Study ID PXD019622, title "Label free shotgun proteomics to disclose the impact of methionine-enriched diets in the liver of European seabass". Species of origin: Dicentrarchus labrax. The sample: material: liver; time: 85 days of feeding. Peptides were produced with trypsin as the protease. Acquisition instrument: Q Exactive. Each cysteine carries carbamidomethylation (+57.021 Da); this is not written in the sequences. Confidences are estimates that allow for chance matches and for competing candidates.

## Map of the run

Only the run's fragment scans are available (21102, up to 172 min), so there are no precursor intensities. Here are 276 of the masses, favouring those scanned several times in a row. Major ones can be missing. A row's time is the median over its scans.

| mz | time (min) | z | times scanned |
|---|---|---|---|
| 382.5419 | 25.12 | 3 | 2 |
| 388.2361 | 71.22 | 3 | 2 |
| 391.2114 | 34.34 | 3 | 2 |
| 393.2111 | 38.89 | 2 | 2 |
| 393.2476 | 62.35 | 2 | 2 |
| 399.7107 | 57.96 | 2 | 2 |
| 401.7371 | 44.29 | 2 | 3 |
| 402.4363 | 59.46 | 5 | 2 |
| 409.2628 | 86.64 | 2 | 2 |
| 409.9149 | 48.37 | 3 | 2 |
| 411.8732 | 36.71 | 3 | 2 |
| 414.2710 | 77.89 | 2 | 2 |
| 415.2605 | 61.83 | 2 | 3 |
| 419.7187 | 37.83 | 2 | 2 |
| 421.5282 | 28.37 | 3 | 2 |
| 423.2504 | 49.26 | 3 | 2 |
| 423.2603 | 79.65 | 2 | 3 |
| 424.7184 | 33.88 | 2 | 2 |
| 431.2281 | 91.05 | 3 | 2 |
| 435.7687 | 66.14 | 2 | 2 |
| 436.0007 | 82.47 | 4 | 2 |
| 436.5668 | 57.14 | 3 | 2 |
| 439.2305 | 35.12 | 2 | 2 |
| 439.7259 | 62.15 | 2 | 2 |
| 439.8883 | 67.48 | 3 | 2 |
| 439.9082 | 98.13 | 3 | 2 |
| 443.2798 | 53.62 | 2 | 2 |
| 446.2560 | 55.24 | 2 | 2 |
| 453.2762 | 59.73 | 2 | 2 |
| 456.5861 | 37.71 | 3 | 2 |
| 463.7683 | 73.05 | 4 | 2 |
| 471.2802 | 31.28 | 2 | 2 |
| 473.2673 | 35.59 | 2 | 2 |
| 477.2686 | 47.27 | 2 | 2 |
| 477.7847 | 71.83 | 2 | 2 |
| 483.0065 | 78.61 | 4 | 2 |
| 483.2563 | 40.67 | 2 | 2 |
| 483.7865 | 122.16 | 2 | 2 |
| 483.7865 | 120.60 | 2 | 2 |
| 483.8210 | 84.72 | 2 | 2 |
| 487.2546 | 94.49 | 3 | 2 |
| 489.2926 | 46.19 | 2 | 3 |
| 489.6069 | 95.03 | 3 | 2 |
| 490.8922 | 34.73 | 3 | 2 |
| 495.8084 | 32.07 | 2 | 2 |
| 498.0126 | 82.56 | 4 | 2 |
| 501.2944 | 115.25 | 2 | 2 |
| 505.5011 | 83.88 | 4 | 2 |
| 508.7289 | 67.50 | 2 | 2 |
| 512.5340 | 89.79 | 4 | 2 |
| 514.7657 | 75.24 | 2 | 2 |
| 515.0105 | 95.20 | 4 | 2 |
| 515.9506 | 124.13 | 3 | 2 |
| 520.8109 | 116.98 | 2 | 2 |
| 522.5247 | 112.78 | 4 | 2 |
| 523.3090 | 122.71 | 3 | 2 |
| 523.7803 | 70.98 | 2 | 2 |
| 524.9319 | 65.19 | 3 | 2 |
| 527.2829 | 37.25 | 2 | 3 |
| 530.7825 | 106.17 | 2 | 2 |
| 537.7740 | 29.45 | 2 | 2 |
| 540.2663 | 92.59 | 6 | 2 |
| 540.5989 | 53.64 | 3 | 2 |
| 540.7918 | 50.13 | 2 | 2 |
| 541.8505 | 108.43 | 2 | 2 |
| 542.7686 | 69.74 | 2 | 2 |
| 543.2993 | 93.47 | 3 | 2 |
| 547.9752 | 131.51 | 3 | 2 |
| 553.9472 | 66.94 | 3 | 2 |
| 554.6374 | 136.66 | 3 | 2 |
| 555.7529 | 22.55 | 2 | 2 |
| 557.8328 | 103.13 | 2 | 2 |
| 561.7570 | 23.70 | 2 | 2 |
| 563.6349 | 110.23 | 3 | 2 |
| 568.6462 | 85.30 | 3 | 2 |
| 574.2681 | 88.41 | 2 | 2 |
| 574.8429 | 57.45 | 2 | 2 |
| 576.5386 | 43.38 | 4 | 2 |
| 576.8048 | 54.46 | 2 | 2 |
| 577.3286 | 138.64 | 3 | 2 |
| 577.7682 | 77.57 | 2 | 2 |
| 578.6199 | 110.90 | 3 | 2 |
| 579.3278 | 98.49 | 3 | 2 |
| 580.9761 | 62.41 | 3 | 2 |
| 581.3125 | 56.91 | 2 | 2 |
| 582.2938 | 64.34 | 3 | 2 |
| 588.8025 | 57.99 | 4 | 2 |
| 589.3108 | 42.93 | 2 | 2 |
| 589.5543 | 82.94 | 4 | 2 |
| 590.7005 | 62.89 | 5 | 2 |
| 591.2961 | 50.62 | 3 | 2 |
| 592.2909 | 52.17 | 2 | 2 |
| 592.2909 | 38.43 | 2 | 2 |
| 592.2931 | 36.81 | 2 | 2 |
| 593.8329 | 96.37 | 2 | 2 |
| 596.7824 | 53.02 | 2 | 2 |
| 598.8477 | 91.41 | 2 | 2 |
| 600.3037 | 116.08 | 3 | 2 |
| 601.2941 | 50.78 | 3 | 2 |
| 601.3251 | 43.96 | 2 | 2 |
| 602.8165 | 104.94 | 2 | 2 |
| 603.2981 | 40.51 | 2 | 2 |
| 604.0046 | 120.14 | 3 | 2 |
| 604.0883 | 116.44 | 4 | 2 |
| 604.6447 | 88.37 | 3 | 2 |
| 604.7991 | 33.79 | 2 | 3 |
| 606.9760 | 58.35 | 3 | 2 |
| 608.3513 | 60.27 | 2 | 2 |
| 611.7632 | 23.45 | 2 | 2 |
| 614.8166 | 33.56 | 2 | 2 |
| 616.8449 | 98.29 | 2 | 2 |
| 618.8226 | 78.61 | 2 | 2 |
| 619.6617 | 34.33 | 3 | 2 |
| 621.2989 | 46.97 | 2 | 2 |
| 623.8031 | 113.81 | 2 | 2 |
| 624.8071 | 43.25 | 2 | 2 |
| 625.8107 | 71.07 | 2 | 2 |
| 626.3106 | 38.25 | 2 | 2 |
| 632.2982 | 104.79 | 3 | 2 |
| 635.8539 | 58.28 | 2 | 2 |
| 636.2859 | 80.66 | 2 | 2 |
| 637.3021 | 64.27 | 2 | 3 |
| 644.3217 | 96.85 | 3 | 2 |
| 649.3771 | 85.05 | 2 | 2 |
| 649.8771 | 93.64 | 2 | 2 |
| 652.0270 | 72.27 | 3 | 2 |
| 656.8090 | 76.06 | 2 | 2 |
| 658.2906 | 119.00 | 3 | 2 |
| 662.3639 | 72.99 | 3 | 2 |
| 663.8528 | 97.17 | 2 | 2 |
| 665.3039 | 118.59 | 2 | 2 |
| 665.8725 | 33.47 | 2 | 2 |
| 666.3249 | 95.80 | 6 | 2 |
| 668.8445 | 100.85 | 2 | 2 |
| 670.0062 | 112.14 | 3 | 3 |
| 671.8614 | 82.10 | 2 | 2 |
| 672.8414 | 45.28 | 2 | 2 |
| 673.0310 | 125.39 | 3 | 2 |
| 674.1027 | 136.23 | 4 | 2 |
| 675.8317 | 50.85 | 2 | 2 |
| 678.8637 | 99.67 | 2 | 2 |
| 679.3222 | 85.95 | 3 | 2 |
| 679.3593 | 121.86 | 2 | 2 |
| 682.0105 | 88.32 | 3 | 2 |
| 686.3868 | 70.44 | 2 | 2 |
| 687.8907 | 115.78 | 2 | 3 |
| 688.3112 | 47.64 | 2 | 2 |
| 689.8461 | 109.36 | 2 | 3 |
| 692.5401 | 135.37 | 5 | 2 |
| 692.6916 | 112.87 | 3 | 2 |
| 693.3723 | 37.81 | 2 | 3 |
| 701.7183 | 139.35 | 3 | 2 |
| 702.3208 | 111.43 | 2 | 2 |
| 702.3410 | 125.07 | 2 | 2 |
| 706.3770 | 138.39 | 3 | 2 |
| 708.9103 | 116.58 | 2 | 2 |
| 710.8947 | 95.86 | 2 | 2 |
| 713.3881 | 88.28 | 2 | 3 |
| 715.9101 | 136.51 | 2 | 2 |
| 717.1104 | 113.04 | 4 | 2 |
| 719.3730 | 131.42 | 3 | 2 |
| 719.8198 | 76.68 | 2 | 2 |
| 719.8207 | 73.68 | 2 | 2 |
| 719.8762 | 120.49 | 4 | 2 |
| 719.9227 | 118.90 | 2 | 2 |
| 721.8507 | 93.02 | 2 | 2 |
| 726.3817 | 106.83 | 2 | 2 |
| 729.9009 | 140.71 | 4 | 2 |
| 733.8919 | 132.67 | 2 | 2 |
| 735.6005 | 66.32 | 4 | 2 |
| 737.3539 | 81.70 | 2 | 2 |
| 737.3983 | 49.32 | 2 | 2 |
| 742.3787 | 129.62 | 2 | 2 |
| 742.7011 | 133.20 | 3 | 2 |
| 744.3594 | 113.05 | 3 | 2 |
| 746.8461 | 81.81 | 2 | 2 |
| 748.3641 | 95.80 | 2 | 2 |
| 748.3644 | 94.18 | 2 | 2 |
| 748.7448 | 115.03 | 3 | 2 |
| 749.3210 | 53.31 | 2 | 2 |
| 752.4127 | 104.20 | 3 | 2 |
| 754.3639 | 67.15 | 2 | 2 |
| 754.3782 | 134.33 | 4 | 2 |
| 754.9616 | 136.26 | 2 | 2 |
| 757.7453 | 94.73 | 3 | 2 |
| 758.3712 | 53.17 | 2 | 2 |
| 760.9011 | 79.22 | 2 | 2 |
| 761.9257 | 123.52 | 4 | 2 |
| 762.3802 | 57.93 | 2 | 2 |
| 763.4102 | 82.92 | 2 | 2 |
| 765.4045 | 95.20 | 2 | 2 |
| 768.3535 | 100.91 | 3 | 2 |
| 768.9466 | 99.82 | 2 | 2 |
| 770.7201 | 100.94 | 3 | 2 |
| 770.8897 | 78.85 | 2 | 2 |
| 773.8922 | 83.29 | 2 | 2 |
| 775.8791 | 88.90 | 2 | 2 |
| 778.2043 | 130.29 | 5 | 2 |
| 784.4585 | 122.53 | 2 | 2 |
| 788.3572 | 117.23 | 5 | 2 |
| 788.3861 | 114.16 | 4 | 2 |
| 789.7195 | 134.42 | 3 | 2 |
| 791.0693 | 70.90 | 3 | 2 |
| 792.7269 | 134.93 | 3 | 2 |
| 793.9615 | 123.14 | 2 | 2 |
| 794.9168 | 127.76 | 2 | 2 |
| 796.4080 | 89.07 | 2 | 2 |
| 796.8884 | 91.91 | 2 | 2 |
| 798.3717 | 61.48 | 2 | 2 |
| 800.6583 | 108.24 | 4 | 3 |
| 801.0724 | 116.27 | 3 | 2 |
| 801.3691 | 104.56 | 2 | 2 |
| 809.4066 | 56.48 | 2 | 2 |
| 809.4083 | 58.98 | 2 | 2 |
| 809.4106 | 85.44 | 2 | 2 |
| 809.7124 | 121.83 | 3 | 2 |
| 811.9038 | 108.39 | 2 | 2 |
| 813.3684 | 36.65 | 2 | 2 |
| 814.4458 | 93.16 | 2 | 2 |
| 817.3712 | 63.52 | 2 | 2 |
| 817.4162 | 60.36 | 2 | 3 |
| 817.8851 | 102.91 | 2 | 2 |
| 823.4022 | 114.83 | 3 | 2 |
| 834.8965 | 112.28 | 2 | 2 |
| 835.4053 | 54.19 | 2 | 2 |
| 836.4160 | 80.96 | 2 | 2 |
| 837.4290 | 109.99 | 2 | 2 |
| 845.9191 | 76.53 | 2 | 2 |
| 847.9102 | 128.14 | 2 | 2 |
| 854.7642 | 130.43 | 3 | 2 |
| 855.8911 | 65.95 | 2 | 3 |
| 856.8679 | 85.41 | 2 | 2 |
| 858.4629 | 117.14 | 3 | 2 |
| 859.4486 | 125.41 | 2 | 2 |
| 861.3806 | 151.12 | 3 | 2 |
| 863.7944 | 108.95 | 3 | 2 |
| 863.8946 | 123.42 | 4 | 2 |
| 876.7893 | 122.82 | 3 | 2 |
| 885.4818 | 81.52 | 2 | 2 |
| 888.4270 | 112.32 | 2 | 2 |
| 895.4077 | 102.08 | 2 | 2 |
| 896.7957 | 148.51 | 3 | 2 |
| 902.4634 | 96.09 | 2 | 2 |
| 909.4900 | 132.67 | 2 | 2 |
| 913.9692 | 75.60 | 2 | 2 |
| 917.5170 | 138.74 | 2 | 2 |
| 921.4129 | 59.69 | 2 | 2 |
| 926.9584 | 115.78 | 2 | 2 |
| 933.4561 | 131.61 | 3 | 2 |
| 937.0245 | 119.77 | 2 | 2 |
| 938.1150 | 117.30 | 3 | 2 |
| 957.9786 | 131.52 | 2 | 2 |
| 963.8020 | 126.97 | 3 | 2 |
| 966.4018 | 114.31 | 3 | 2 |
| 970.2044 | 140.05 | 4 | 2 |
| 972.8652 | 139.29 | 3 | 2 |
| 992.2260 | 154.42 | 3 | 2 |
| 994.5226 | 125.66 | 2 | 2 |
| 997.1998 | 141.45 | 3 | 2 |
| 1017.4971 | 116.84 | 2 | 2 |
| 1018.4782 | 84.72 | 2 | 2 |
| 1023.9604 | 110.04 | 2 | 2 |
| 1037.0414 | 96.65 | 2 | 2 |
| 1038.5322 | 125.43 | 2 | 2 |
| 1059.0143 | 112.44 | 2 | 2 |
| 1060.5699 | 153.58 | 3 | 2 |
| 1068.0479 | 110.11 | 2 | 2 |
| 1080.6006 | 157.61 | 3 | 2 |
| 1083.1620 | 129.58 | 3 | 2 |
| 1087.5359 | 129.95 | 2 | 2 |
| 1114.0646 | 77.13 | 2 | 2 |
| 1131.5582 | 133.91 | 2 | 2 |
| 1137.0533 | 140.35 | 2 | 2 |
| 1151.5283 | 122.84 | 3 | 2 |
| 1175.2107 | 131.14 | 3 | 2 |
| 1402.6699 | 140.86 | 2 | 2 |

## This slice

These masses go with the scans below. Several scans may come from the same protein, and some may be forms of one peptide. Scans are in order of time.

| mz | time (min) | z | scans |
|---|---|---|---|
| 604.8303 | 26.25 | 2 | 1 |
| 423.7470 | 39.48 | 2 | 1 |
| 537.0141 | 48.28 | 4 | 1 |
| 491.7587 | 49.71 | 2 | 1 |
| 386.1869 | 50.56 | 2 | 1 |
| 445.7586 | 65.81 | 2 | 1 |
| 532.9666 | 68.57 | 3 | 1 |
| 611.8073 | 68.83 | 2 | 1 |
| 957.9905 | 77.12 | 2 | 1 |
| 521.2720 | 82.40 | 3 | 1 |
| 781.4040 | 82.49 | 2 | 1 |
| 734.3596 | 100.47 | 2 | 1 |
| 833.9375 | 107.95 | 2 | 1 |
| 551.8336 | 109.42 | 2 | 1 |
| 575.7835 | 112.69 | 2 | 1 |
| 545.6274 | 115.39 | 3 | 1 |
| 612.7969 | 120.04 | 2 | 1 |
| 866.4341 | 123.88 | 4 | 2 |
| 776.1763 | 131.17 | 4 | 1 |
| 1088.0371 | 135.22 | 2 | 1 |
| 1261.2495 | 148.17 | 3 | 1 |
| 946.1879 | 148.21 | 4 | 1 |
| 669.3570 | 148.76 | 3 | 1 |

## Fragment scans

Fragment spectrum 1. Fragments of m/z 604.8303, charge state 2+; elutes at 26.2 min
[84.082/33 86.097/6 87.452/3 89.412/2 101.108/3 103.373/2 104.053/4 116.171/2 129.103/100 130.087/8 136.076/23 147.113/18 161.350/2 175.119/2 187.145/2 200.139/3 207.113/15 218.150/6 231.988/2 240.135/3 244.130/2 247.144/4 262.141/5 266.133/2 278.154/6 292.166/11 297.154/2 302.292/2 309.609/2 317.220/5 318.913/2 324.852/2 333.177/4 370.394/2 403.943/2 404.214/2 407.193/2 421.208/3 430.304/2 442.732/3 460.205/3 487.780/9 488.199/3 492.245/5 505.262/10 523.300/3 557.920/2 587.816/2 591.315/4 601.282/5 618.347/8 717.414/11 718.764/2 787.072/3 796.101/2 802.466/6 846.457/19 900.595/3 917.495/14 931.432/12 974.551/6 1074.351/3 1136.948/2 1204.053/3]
First choice: AYKEVLTAADK
Assignment confidence: 99%
Annotated peaks: 84.082 is K-17 immonium | 86.097 is L/I immonium | 101.108 is K immonium | 129.103 is y1-18 | 130.087 is y1-17 | 136.076 is Y immonium | 147.113 is y1 | 207.113 is a2 | 244.130 is y2-18 | 262.141 is y2 | 333.177 is y3 | 404.214 is y4 | 421.208 is int YKE | 487.780 is y9^2+ | 492.245 is b4 | 505.262 is y5 | 591.315 is b5 | 618.347 is y6 | 717.414 is y7 | 846.457 is y8 | 974.551 is y9

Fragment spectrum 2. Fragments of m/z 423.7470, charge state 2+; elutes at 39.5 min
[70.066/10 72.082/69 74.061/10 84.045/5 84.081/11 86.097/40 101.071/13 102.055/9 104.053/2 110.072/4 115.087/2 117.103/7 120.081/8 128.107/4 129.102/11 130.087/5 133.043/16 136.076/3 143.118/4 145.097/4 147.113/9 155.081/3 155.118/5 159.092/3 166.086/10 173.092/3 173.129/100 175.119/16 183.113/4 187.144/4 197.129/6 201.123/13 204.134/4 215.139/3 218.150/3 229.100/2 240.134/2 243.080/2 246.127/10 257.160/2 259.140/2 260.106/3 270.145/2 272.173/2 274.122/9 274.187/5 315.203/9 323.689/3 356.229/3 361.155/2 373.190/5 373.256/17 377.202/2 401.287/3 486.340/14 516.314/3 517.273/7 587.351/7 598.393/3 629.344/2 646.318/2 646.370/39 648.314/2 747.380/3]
First choice: TVCIVVR
Assignment confidence: 99%
Annotated peaks: 72.082 is V immonium | 74.061 is a1 | 86.097 is L/I immonium | 133.043 is C(cam) immonium | 173.129 is a2 | 175.119 is y1 | 183.113 is b2-18 | 201.123 is b2 | 246.127 is int CI-28 | 257.160 is y2-17 | 274.122 is int CI | 274.187 is y2 | 323.689 is y5^2+ | 356.229 is y3-17 | 361.155 is b3 | 373.190 is int VCI | 373.256 is y3 | 486.340 is y4 | 629.344 is y5-17 | 646.370 is y5
Another precursor seems to contribute: VCADLIR, charge 2, m/z 423.73; its peaks: 260.106 is b2 | 401.287 is y3 | 516.314 is y4 | 587.351 is y5 | 747.380 is y6

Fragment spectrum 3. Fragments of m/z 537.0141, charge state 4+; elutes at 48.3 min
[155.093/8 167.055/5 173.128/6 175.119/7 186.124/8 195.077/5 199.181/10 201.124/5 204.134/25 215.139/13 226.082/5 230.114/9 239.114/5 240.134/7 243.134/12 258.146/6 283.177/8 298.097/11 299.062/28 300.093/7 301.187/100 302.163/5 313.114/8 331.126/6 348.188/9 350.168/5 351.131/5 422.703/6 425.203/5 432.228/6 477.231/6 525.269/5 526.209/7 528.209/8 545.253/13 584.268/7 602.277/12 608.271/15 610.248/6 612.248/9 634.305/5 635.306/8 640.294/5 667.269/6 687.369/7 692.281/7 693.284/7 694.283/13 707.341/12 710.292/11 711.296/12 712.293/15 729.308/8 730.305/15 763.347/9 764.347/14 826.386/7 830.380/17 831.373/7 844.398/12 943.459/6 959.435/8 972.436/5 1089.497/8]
First choice: TQEKDPMLLSGTHVMEGSGK
Assignment confidence: 99%
Annotated peaks: 186.124 is y2-18 | 204.134 is y2 | 230.114 is b2 | 240.134 is int LSG-18 | 258.146 is int LSG | 331.126 is int EGSG | 348.188 is y4 | 350.168 is b6^2+ | 422.703 is y8^2+ | 477.231 is y5 | 545.253 is y11^2+ | 584.268 is b5-18 | 602.277 is b5 | 608.271 is y6 | 707.341 is y7 | 826.386 is y8-18 | 844.398 is y8 | 943.459 is b8 | 1089.497 is y11

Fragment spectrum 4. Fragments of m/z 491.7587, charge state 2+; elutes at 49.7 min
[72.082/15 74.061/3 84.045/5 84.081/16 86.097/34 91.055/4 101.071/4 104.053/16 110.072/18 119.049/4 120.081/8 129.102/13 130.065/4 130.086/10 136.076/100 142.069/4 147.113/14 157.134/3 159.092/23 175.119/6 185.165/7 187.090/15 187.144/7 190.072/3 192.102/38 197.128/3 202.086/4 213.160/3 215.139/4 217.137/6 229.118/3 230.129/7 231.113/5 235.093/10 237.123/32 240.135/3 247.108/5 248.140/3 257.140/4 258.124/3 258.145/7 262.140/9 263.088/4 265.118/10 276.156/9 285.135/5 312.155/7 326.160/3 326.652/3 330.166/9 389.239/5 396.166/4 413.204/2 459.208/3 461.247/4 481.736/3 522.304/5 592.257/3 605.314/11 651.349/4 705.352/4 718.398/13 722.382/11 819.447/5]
First choice: YTIDTLEK
Assignment confidence: 99%
Annotated peaks: 74.061 is T immonium | 84.045 is E-18 immonium | 84.081 is K-17 immonium | 86.097 is L/I immonium | 129.102 is y1-18 | 130.086 is y1-17 | 136.076 is Y immonium | 147.113 is y1 | 187.144 is int TI-28 | 197.128 is int TI-18 | 215.139 is int TI | 229.118 is int ID | 237.123 is a2 | 247.108 is b2-18 | 258.145 is y2-18 | 265.118 is b2 | 276.156 is y2 | 312.155 is int TID-18 | 330.166 is int TID | 389.239 is y3 | 459.208 is int DTLE | 605.314 is y5 | 718.398 is y6 | 819.447 is y7

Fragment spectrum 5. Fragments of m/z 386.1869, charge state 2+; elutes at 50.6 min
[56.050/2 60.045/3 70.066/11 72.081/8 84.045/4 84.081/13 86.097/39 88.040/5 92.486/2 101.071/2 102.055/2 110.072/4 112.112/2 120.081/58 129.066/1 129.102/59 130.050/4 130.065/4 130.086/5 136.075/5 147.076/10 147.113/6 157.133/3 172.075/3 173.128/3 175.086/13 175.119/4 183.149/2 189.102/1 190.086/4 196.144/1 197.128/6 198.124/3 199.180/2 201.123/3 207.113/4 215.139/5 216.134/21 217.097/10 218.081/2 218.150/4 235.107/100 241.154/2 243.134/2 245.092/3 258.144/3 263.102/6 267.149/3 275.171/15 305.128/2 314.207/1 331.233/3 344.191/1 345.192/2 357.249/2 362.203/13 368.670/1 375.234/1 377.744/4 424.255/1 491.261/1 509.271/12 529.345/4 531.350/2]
First choice: unknown

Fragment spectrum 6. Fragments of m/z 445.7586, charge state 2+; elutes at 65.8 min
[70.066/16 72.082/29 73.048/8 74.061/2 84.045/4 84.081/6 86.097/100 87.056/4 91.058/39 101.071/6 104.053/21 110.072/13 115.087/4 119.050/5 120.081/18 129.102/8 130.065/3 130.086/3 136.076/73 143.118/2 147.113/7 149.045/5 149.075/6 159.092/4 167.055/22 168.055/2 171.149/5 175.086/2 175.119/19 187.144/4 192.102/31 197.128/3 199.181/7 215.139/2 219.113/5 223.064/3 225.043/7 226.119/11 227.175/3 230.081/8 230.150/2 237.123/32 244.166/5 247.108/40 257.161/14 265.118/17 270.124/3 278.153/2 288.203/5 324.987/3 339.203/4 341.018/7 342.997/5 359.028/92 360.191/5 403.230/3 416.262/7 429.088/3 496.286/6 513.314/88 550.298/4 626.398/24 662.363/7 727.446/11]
First choice: YTLPQLR
Assignment confidence: 99%
Annotated peaks: 70.066 is P immonium | 74.061 is T immonium | 84.045 is Q-17 immonium | 86.097 is L/I immonium | 101.071 is Q immonium | 136.076 is Y immonium | 175.119 is y1 | 187.144 is int TL-28 | 197.128 is int TL-18 | 215.139 is int TL | 226.119 is int PQ | 237.123 is a2 | 247.108 is b2-18 | 257.161 is y4^2+ | 265.118 is b2 | 288.203 is y2 | 339.203 is int LPQ | 360.191 is b3-18 | 416.262 is y3 | 496.286 is y4-17 | 513.314 is y4 | 626.398 is y5 | 727.446 is y6

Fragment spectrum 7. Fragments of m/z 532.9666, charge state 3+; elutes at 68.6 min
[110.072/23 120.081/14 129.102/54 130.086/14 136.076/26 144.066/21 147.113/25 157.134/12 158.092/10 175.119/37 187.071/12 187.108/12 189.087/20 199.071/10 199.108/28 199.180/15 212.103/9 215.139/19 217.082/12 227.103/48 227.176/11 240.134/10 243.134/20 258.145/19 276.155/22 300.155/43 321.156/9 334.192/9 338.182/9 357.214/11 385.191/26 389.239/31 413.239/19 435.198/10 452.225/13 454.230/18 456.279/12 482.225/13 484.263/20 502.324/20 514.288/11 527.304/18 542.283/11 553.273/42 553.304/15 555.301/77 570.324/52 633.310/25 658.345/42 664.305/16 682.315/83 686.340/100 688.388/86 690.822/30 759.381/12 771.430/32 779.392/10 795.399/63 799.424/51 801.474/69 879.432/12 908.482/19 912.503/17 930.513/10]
First choice: VKEVNPEIGEILEK
Assignment confidence: 99%
Annotated peaks: 129.102 is y1-18 | 130.086 is y1-17 | 147.113 is y1 | 258.145 is y2-18 | 276.155 is y2 | 300.155 is int EIG | 334.192 is b6^2+ | 357.214 is b3 | 389.239 is y3 | 413.239 is int IGEI | 454.230 is int NPEI | 456.279 is b4 | 502.324 is y4 | 514.288 is y9^2+ | 553.304 is b5-17 | 570.324 is b5 | 688.388 is y6 | 779.392 is b7-17 | 801.474 is y7 | 912.503 is y8-18 | 930.513 is y8

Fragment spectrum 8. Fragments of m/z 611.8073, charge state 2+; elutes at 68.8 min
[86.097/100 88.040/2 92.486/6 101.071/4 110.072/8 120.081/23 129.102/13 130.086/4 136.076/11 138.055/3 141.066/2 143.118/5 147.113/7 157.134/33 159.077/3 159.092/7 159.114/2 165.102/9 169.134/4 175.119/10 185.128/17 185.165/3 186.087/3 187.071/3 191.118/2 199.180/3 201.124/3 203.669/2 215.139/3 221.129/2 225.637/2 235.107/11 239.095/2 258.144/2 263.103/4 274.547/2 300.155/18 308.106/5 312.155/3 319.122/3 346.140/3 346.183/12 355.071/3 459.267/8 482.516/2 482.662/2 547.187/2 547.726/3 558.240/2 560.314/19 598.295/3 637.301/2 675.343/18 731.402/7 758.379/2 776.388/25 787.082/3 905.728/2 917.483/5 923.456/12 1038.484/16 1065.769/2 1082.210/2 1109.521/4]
First choice: LADFTDTIGNR
Assignment confidence: 99%
Annotated peaks: 86.097 is L/I immonium | 88.040 is D immonium | 120.081 is F immonium | 157.134 is a2 | 159.077 is int AD-28 | 175.119 is y1 | 185.128 is b2 | 187.071 is int AD | 215.139 is int TI | 235.107 is int DF-28 | 263.103 is int DF | 300.155 is b3 | 346.183 is y3 | 459.267 is y4 | 560.314 is y5 | 675.343 is y6 | 758.379 is y7-18 | 776.388 is y7 | 923.456 is y8 | 1038.484 is y9 | 1109.521 is y10

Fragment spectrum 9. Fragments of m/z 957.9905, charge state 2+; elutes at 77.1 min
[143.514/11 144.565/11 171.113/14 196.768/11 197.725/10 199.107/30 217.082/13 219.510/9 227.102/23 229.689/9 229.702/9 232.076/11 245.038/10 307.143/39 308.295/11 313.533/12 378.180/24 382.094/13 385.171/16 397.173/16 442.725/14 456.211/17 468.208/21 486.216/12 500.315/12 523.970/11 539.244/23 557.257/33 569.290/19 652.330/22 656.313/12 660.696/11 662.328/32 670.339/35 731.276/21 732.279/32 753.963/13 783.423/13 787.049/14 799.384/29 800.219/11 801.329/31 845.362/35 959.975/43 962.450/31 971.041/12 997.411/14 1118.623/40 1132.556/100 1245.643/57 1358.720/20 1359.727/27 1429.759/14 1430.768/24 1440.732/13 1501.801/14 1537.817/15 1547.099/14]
First choice: TPESAALIGLYHGQVACK
Assignment confidence: 99%
Annotated peaks: 171.113 is a2 | 199.107 is b2 | 217.082 is int ES | 227.102 is int PE | 232.076 is int AC | 307.143 is y2 | 378.180 is y3 | 385.171 is int PESA | 397.173 is b4-18 | 456.211 is int PESAA | 468.208 is b5-18 | 486.216 is b5 | 539.244 is b6-18 | 557.257 is b6 | 569.290 is int PESAAL | 652.330 is b7-18 | 662.328 is y6 | 670.339 is b7 | 783.423 is b8 | 799.384 is y7 | 962.450 is y8 | 1132.556 is y10 | 1245.643 is y11 | 1358.720 is y12 | 1359.727 is y12 isotope | 1429.759 is y13 | 1430.768 is y13 isotope

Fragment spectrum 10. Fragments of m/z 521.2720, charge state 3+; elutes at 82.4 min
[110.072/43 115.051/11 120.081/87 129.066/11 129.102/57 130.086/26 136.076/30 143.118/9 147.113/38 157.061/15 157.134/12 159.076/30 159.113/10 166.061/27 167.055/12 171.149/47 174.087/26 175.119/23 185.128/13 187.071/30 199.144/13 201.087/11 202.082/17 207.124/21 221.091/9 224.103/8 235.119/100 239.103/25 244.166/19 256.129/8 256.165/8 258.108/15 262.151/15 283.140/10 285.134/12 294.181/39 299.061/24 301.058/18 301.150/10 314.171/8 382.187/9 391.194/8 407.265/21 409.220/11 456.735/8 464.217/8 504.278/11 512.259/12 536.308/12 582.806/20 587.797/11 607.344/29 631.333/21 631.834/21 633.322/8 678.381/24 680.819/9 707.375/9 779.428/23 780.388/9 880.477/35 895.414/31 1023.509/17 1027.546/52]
First choice: NSVPHFTTAAELFK
Assignment confidence: 99%
Annotated peaks: 110.072 is H immonium | 120.081 is F immonium | 129.102 is y1-18 | 130.086 is y1-17 | 147.113 is y1 | 174.087 is a2 | 202.082 is b2 | 283.140 is b3-18 | 294.181 is y2 | 301.150 is b3 | 314.171 is int AEL | 382.187 is int PHF | 407.265 is y3 | 536.308 is y4 | 582.806 is y10^2+ | 607.344 is y5 | 631.333 is y11^2+ | 631.834 is y11^2+ isotope | 678.381 is y6 | 779.428 is y7 | 880.477 is y8 | 1027.546 is y9

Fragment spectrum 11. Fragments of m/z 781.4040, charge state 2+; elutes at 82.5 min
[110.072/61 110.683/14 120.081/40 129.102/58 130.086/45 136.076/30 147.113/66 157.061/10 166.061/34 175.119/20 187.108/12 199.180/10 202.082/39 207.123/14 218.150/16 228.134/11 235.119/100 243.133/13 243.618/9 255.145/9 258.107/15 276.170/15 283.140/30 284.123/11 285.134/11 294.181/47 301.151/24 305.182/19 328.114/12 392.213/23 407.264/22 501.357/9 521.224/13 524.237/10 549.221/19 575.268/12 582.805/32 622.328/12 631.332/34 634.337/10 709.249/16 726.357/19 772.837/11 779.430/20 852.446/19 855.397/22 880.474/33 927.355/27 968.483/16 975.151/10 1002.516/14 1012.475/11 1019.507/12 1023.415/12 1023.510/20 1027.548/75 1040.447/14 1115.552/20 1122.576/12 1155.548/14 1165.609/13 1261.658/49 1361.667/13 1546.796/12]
The same neutral mass as scan 10, in a different charge state and at about the same time. Recurring here: scan 10's y1, y2, y3, y7, y8, y9, y10^2+ and y11^2+.
First choice: NSVPHFTTAAELFK
Assignment confidence: 99%
Annotated peaks: 110.072 is H immonium | 120.081 is F immonium | 129.102 is y1-18 | 130.086 is y1-17 | 147.113 is y1 | 187.108 is int SV | 202.082 is b2 | 207.123 is int PH-28 | 235.119 is int PH | 243.133 is int EL | 276.170 is y2-18 | 283.140 is b3-18 | 284.123 is b3-17 | 285.134 is int HF | 294.181 is y2 | 301.151 is b3 | 407.264 is y3 | 582.805 is y10^2+ | 622.328 is y11-18^2+ | 631.332 is y11^2+ | 779.430 is y7 | 880.474 is y8 | 1027.548 is y9 | 1155.548 is b11 | 1261.658 is y11

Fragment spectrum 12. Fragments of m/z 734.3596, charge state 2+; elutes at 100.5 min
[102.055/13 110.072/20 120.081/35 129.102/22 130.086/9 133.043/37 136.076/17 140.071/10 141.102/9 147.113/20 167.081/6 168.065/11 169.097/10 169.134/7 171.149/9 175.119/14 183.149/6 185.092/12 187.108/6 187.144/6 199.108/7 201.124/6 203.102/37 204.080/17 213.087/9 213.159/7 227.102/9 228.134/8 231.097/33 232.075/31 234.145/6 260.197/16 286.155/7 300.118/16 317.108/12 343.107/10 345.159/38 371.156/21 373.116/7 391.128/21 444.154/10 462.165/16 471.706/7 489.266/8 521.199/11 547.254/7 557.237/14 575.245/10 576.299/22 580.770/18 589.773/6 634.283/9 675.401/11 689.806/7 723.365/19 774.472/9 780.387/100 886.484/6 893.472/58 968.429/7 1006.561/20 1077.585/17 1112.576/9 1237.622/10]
First choice: TECALLGFSNDLK
Assignment confidence: 99%
Annotated peaks: 102.055 is E immonium | 120.081 is F immonium | 129.102 is y1-18 | 130.086 is y1-17 | 133.043 is C(cam) immonium | 147.113 is y1 | 203.102 is a2 | 204.080 is int CA-28 | 213.087 is b2-18 | 231.097 is b2 | 232.075 is int CA | 260.197 is y2 | 317.108 is int SND | 345.159 is int CAL | 373.116 is b3-18 | 391.128 is b3 | 444.154 is b4-18 | 462.165 is b4 | 489.266 is y4 | 547.254 is a5 | 557.237 is b5-18 | 575.245 is b5 | 576.299 is y5 | 723.365 is y6 | 780.387 is y7 | 893.472 is y8 | 1006.561 is y9 | 1077.585 is y10 | 1237.622 is y11

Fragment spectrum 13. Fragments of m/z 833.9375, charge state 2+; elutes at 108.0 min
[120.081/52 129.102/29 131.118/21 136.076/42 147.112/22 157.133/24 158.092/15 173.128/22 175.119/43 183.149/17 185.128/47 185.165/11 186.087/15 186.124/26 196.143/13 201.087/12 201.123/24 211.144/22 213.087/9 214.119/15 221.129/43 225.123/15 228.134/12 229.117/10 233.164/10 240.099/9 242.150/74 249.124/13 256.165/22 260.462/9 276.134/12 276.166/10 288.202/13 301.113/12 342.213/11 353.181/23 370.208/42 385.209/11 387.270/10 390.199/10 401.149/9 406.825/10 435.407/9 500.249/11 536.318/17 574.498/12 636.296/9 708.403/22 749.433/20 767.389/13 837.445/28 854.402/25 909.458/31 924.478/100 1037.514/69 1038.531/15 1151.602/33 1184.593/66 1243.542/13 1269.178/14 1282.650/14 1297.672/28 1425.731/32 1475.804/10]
First choice: LQQLFQCSQFVIR
Assignment confidence: 99%
Annotated peaks: 120.081 is F immonium | 158.092 is y1-17 | 175.119 is y1 | 225.123 is b2-17 | 242.150 is b2 | 288.202 is y2 | 342.213 is a3 | 353.181 is b3-17 | 370.208 is b3 | 387.270 is y3 | 749.433 is y6 | 909.458 is y7 | 1037.514 is y8 | 1184.593 is y9 | 1297.672 is y10 | 1425.731 is y11

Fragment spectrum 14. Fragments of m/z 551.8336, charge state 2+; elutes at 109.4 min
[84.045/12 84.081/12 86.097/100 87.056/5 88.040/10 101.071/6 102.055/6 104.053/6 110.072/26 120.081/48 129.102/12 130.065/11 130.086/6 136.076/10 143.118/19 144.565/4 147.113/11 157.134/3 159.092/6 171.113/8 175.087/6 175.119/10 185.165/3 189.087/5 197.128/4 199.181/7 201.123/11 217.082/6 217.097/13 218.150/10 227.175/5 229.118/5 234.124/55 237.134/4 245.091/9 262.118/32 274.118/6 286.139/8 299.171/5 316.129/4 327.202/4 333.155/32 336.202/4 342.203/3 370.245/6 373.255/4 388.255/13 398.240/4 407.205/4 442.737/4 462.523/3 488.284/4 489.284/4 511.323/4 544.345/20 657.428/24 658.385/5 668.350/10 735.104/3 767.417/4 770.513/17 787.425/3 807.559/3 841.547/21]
First choice: NFALLGVGLAK
Assignment confidence: 99%
Annotated peaks: 84.081 is K-17 immonium | 86.097 is L/I immonium | 87.056 is a1 | 120.081 is F immonium | 129.102 is y1-18 | 130.086 is y1-17 | 143.118 is int LG-28 | 147.113 is y1 | 171.113 is int LG | 199.181 is int LL-28 | 201.123 is y2-17 | 218.150 is y2 | 227.175 is int LL | 234.124 is a2 | 245.091 is b2-17 | 262.118 is b2 | 316.129 is b3-17 | 327.202 is int LGVG | 333.155 is b3 | 370.245 is y4-18 | 388.255 is y4 | 544.345 is y6 | 657.428 is y7 | 770.513 is y8 | 841.547 is y9

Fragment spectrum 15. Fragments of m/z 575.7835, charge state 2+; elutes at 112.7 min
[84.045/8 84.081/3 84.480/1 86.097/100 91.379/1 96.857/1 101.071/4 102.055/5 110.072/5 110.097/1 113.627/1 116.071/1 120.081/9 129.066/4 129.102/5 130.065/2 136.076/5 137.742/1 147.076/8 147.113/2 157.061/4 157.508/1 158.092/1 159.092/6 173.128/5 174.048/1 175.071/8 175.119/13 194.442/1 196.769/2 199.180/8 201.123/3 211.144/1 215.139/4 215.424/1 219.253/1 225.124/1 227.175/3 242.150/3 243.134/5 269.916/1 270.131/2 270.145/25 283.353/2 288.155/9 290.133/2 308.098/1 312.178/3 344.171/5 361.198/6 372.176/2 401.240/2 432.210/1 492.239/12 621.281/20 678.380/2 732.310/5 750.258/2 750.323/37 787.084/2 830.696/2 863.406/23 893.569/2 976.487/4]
First choice: SSLLEEMWR
Assignment confidence: 99%
Annotated peaks: 84.045 is E-18 immonium | 86.097 is L/I immonium | 102.055 is E immonium | 147.076 is a2 | 157.061 is b2-18 | 158.092 is y1-17 | 159.092 is W immonium | 173.128 is int SL-28 | 175.071 is b2 | 175.119 is y1 | 199.180 is int LL-28 | 201.123 is int SL | 215.139 is int LE-28 | 225.124 is int LE-18 | 227.175 is int LL | 243.134 is int LE | 270.145 is b3-18 | 288.155 is b3 | 344.171 is y2-17 | 361.198 is y2 | 372.176 is int LEE | 401.240 is b4 | 432.210 is y6^2+ | 492.239 is y3 | 621.281 is y4 | 732.310 is y5-18 | 750.323 is y5 | 863.406 is y6 | 976.487 is y7

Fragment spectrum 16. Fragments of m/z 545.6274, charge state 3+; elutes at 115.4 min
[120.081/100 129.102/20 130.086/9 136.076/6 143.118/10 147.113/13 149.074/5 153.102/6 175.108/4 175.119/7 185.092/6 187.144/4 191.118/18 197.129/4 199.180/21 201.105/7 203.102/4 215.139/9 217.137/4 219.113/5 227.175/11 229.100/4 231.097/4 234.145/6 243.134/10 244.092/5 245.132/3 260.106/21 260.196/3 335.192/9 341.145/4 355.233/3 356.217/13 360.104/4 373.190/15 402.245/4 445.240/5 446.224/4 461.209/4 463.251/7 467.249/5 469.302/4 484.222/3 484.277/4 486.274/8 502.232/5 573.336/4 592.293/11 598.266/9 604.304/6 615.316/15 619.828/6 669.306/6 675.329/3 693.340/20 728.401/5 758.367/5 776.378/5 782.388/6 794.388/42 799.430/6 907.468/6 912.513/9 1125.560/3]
First choice: MQLLEIITTEQTSK
Assignment confidence: 99%
Annotated peaks: 129.102 is y1-18 | 130.086 is y1-17 | 147.113 is y1 | 234.145 is y2 | 260.106 is b2 | 335.192 is y3 | 355.233 is int QLL | 356.217 is int LLE | 373.190 is b3 | 445.240 is y4-18 | 446.224 is y4-17 | 463.251 is y4 | 469.302 is int LLEI | 484.277 is int QLLE | 486.274 is b4 | 592.293 is y5 | 615.316 is b5 | 675.329 is y6-18 | 693.340 is y6 | 728.401 is b6 | 776.378 is y7-18 | 794.388 is y7 | 907.468 is y8

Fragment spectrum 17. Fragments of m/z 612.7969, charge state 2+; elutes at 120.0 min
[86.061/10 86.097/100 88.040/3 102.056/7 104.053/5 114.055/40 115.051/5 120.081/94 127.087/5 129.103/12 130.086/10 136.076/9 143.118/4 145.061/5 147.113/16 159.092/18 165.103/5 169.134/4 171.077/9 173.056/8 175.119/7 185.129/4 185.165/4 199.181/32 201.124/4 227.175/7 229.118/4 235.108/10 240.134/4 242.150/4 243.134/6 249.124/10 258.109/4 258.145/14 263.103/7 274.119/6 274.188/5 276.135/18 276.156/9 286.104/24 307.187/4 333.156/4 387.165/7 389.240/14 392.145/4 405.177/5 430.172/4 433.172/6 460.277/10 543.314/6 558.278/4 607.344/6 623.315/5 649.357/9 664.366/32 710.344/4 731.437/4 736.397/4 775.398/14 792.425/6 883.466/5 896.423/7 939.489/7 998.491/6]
First choice: [Acetyl]-AGDFQGFALEK
Assignment confidence: 99%
Annotated peaks: 86.061 is a1 | 86.097 is L/I immonium | 88.040 is D immonium | 102.056 is E immonium | 114.055 is b1 | 120.081 is F immonium | 129.103 is y1-18 | 130.086 is y1-17 | 145.061 is int GD-28 | 147.113 is y1 | 171.077 is b2 | 173.056 is int GD | 185.129 is int AL | 235.108 is int DF-28 | 243.134 is int LE | 258.109 is a3 | 258.145 is y2-18 | 263.103 is int DF | 276.135 is int FQ | 276.156 is y2 | 286.104 is b3 | 333.156 is int FQG | 389.240 is y3 | 405.177 is a4 | 433.172 is b4 | 460.277 is y4 | 607.344 is y5 | 664.366 is y6 | 775.398 is y7-17 | 792.425 is y7 | 939.489 is y8

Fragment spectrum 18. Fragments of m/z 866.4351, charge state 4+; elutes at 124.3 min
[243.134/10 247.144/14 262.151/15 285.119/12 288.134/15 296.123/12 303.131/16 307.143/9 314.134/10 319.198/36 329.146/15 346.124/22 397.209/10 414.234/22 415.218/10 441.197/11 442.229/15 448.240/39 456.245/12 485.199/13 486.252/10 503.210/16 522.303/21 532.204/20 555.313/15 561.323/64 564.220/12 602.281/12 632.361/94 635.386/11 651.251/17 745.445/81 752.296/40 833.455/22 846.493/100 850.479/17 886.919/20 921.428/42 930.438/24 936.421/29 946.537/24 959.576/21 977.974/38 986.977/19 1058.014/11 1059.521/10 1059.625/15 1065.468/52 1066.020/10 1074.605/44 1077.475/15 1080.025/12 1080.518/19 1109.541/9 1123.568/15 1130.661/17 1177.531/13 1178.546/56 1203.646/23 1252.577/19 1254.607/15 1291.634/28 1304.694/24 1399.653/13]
First choice: SNTEAVTLGNHSPHGQAASIWTEDLTLALETAK
Assignment confidence: 99%
Annotated peaks: 243.134 is int LE | 285.119 is b3-18 | 288.134 is int WT | 303.131 is b3 | 319.198 is y3 | 346.124 is int TED | 415.218 is int ALET | 448.240 is y4 | 485.199 is b5-18 | 503.210 is b5 | 532.204 is int WTED | 561.323 is y5 | 602.281 is b6 | 632.361 is y6 | 745.445 is y7 | 846.493 is y8 | 886.919 is b18^2+ | 921.428 is b19-18^2+ | 930.438 is b19^2+ | 959.576 is y9 | 977.974 is b20-18^2+ | 986.977 is b20^2+ | 1074.605 is y10 | 1080.025 is b21^2+ | 1080.518 is b21^2+ isotope | 1203.646 is y11 | 1252.577 is b24^2+ | 1304.694 is y12

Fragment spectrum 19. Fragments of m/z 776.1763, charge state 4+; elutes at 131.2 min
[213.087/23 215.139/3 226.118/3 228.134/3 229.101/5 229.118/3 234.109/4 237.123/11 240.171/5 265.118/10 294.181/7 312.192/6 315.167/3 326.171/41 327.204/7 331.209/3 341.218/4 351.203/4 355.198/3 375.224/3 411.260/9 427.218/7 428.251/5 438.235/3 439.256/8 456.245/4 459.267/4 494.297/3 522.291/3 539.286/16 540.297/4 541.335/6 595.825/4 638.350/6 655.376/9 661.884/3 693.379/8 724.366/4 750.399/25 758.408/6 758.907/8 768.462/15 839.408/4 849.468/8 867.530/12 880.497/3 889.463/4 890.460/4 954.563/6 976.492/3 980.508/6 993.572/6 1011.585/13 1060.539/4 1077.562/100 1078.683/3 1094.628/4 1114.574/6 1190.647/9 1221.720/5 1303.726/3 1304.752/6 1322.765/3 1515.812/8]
First choice: unknown

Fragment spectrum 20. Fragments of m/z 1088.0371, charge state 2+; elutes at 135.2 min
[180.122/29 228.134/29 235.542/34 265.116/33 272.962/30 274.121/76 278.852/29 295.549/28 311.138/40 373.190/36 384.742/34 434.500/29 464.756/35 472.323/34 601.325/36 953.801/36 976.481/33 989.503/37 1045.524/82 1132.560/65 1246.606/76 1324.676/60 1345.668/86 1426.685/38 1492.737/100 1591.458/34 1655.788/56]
First choice: LCVFYFVNSGSEANDLALR
Assignment confidence: 90%
Annotated peaks: 274.121 is b2 | 311.138 is int FY | 373.190 is b3 | 472.323 is y4 | 1045.524 is y10 | 1132.560 is y11 | 1246.606 is y12 | 1345.668 is y13 | 1492.737 is y14 | 1655.788 is y15

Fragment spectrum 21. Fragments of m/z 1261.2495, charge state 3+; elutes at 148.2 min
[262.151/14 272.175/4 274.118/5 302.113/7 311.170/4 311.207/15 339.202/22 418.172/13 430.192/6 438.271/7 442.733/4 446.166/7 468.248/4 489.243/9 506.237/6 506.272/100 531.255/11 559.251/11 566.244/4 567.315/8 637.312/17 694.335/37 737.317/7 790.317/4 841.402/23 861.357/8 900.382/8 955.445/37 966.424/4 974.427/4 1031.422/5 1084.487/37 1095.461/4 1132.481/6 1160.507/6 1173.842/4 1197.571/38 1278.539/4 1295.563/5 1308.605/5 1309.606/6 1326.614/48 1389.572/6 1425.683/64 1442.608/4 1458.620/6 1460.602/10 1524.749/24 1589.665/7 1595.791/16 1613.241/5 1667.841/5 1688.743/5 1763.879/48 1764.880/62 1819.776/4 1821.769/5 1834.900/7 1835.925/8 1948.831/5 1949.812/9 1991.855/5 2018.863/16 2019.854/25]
First choice: GSDWLGDQDAIHYMTEQAPAAVVELENFGMPFSR
Assignment confidence: 99%
Annotated peaks: 262.151 is y2 | 274.118 is int DW-28 | 302.113 is int DW | 311.170 is int APAA | 339.202 is int PAAV | 418.172 is a4 | 430.192 is int TEQA | 438.271 is int PAAVV | 446.166 is b4 | 489.243 is y4-17 | 506.272 is y4 | 531.255 is a5 | 559.251 is b5 | 567.315 is int PAAVVE | 637.312 is y5 | 694.335 is y6 | 841.402 is y7 | 955.445 is y8 | 1084.487 is y9 | 1197.571 is y10 | 1278.539 is b12-17 | 1295.563 is b12 | 1308.605 is y11-18 | 1309.606 is y11-18 isotope | 1326.614 is y11 | 1425.683 is y12 | 1458.620 is b13 | 1524.749 is y13 | 1589.665 is b14 | 1595.791 is y14 | 1763.879 is y16 | 1764.880 is y16 isotope | 1834.900 is y17 | 2018.863 is b18 | 2019.854 is b18 isotope

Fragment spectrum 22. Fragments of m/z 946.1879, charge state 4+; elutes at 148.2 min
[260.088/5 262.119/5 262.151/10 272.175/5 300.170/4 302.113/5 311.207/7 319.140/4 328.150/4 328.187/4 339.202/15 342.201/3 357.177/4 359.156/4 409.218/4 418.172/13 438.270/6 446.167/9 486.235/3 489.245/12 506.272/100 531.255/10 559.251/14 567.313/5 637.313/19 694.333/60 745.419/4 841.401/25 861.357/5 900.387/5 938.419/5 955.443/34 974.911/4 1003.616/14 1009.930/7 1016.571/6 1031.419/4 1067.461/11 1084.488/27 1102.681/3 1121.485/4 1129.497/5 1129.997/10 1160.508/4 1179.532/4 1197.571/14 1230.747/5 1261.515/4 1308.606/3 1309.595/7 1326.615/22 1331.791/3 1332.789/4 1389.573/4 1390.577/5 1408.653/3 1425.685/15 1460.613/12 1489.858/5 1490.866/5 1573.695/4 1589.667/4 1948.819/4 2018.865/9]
Same neutral mass as scan 21, at another charge and at about the same time. Recurring here: that scan's y5, y6, y7, y8, y9, y10, y11 and y12.
First choice: GSDWLGDQDAIHYMTEQAPAAVVELENFGMPFSR
Assignment confidence: 99%
Annotated peaks: 260.088 is b3 | 262.119 is int NF | 262.151 is y2 | 272.175 is int WL-28 | 300.170 is int WL | 302.113 is int DW | 319.140 is int NFG | 328.187 is int VVE | 339.202 is int PAAV | 342.201 is int VEL | 357.177 is int LEN | 359.156 is int TEQ | 409.218 is y3 | 418.172 is a4 | 438.270 is int PAAVV | 446.167 is b4 | 489.245 is y4-17 | 506.272 is y4 | 531.255 is a5 | 559.251 is b5 | 567.313 is int PAAVVE | 637.313 is y5 | 694.333 is y6 | 841.401 is y7 | 938.419 is y8-17 | 955.443 is y8 | 1009.930 is b18^2+ | 1067.461 is y9-17 | 1084.488 is y9 | 1129.497 is b21^2+ | 1129.997 is b21^2+ isotope | 1197.571 is y10 | 1308.606 is y11-18 | 1309.595 is y11-17 | 1326.615 is y11 | 1408.653 is y12-17 | 1425.685 is y12 | 1589.667 is b14 | 2018.865 is b18

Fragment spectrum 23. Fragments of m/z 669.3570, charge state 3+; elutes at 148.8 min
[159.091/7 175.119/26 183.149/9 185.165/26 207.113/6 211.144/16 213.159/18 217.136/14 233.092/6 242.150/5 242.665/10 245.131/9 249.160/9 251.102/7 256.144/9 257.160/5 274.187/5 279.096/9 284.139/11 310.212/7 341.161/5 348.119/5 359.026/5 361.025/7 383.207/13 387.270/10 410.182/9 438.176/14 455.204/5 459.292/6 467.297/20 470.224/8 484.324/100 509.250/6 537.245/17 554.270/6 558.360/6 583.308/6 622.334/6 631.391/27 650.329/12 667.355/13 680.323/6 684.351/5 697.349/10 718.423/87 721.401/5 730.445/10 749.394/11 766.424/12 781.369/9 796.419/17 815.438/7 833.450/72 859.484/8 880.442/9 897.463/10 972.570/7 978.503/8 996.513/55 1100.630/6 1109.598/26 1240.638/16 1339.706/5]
First choice: LVNGPWVMLYDSFPLVR
Assignment confidence: 99%
Annotated peaks: 159.091 is W immonium | 175.119 is y1 | 183.149 is int PL-28 | 185.165 is a2 | 211.144 is int PL | 213.159 is b2 | 217.136 is int ML-28 | 242.665 is y4^2+ | 245.131 is int ML | 251.102 is int YD-28 | 256.144 is int PW-28 | 257.160 is y2-17 | 274.187 is y2 | 279.096 is int YD | 284.139 is int PW | 310.212 is int PLV | 341.161 is int GPW | 383.207 is int PWV | 387.270 is y3 | 455.204 is int NGPW | 467.297 is y4-17 | 484.324 is y4 | 631.391 is y5 | 650.329 is b6-17 | 667.355 is b6 | 718.423 is y6 | 749.394 is b7-17 | 766.424 is b7 | 815.438 is y7-18 | 833.450 is y7 | 880.442 is b8-17 | 897.463 is b8 | 978.503 is y8-18 | 996.513 is y8 | 1109.598 is y9 | 1240.638 is y10 | 1339.706 is y11

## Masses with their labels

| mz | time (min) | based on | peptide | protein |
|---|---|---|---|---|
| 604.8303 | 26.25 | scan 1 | AYKEVLTAADK | Cytochrome c oxidase subunit 4 (A0A8C4HR45) |
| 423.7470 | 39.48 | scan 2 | TVCIVVR | cct4 |
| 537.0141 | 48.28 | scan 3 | TQEKDPMLLSGTHVMEGSGK | atp2b1a |
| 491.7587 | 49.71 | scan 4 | YTIDTLEK | Cytochrome P450 2F2-like (A0A8P4G8B7) |
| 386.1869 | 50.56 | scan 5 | unlabelled | - |
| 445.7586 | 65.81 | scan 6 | YTLPQLR | pdia5 |
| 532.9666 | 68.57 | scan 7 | VKEVNPEIGEILEK | Trifunctional enzyme subunit alpha, mitochondrial (A0A8C4H9J1) |
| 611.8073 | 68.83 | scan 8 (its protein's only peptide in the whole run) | LADFTDTIGNR | Carboxypeptidase Q (A0A8P4KGH4) (rests on one peptide) |
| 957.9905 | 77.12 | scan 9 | TPESAALIGLYHGQVACK | Trifunctional enzyme subunit alpha, mitochondrial (A0A8C4H9J1) |
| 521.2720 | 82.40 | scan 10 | NSVPHFTTAAELFK | pdia5 |
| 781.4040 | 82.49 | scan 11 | NSVPHFTTAAELFK | pdia5 |
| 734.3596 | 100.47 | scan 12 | TECALLGFSNDLK | atp2b1a |
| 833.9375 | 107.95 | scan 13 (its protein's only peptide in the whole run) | LQQLFQCSQFVIR | Mitochondrial import receptor subunit TOM7 homolog (A0A8C4HLF8) (rests on one peptide) |
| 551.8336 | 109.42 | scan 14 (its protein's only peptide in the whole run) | NFALLGVGLAK | uba6 (rests on one peptide) |
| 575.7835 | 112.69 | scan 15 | SSLLEEMWR | aldh16a1 |
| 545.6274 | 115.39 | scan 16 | MQLLEIITTEQTSK | Trifunctional enzyme subunit alpha, mitochondrial (A0A8C4H9J1) |
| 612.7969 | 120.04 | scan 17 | [Acetyl]-AGDFQGFALEK | Metadherin a (A0A8C4HU69) |
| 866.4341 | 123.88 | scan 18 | SNTEAVTLGNHSPHGQAASIWTEDLTLALETAK | aldh16a1 |
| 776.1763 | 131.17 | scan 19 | unlabelled | - |
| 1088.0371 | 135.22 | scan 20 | LCVFYFVNSGSEANDLALR | phykpl |
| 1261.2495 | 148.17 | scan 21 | GSDWLGDQDAIHYMTEQAPAAVVELENFGMPFSR | Succinate dehydrogenase [ubiquinone] flavoprotein subunit, mitochondrial (A0A8C4GFF4) |
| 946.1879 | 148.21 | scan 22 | GSDWLGDQDAIHYMTEQAPAAVVELENFGMPFSR | Succinate dehydrogenase [ubiquinone] flavoprotein subunit, mitochondrial (A0A8C4GFF4) |
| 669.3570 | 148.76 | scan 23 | LVNGPWVMLYDSFPLVR | Cytochrome P450 2F2-like (A0A8P4G8B7) |

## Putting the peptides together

- Scans 3 and 12: 2 peptides of Calcium-transporting ATPase (atp2b1a, A0A8C4IC83). These scans cover residues 249-268 and 546-558 of its 1247 residues.
- Scans 4 and 23: 2 peptides of Cytochrome P450 2F2-like (LOC127353444, A0A8P4G8B7). These scans cover residues 150-157 and 206-222 of its 489 residues.
- Scans 6, 10 and 11: 2 peptides of Protein disulfide-isomerase A5 (pdia5, A0A8C4E663). These scans cover residues 373-379 and 440-453 of its 528 residues.
- Scans 7, 9 and 16: 3 peptides of Trifunctional enzyme subunit alpha, mitochondrial (A0A8C4H9J1). These scans cover residues 314-331, 487-500 and 626-639 of its 744 residues.
- Scans 15 and 18: 2 peptides of Aldehyde dehydrogenase 16 family, member A1 (aldh16a1, A0A8C4HNL2). These scans cover residues 398-430 and 773-781 of its 794 residues.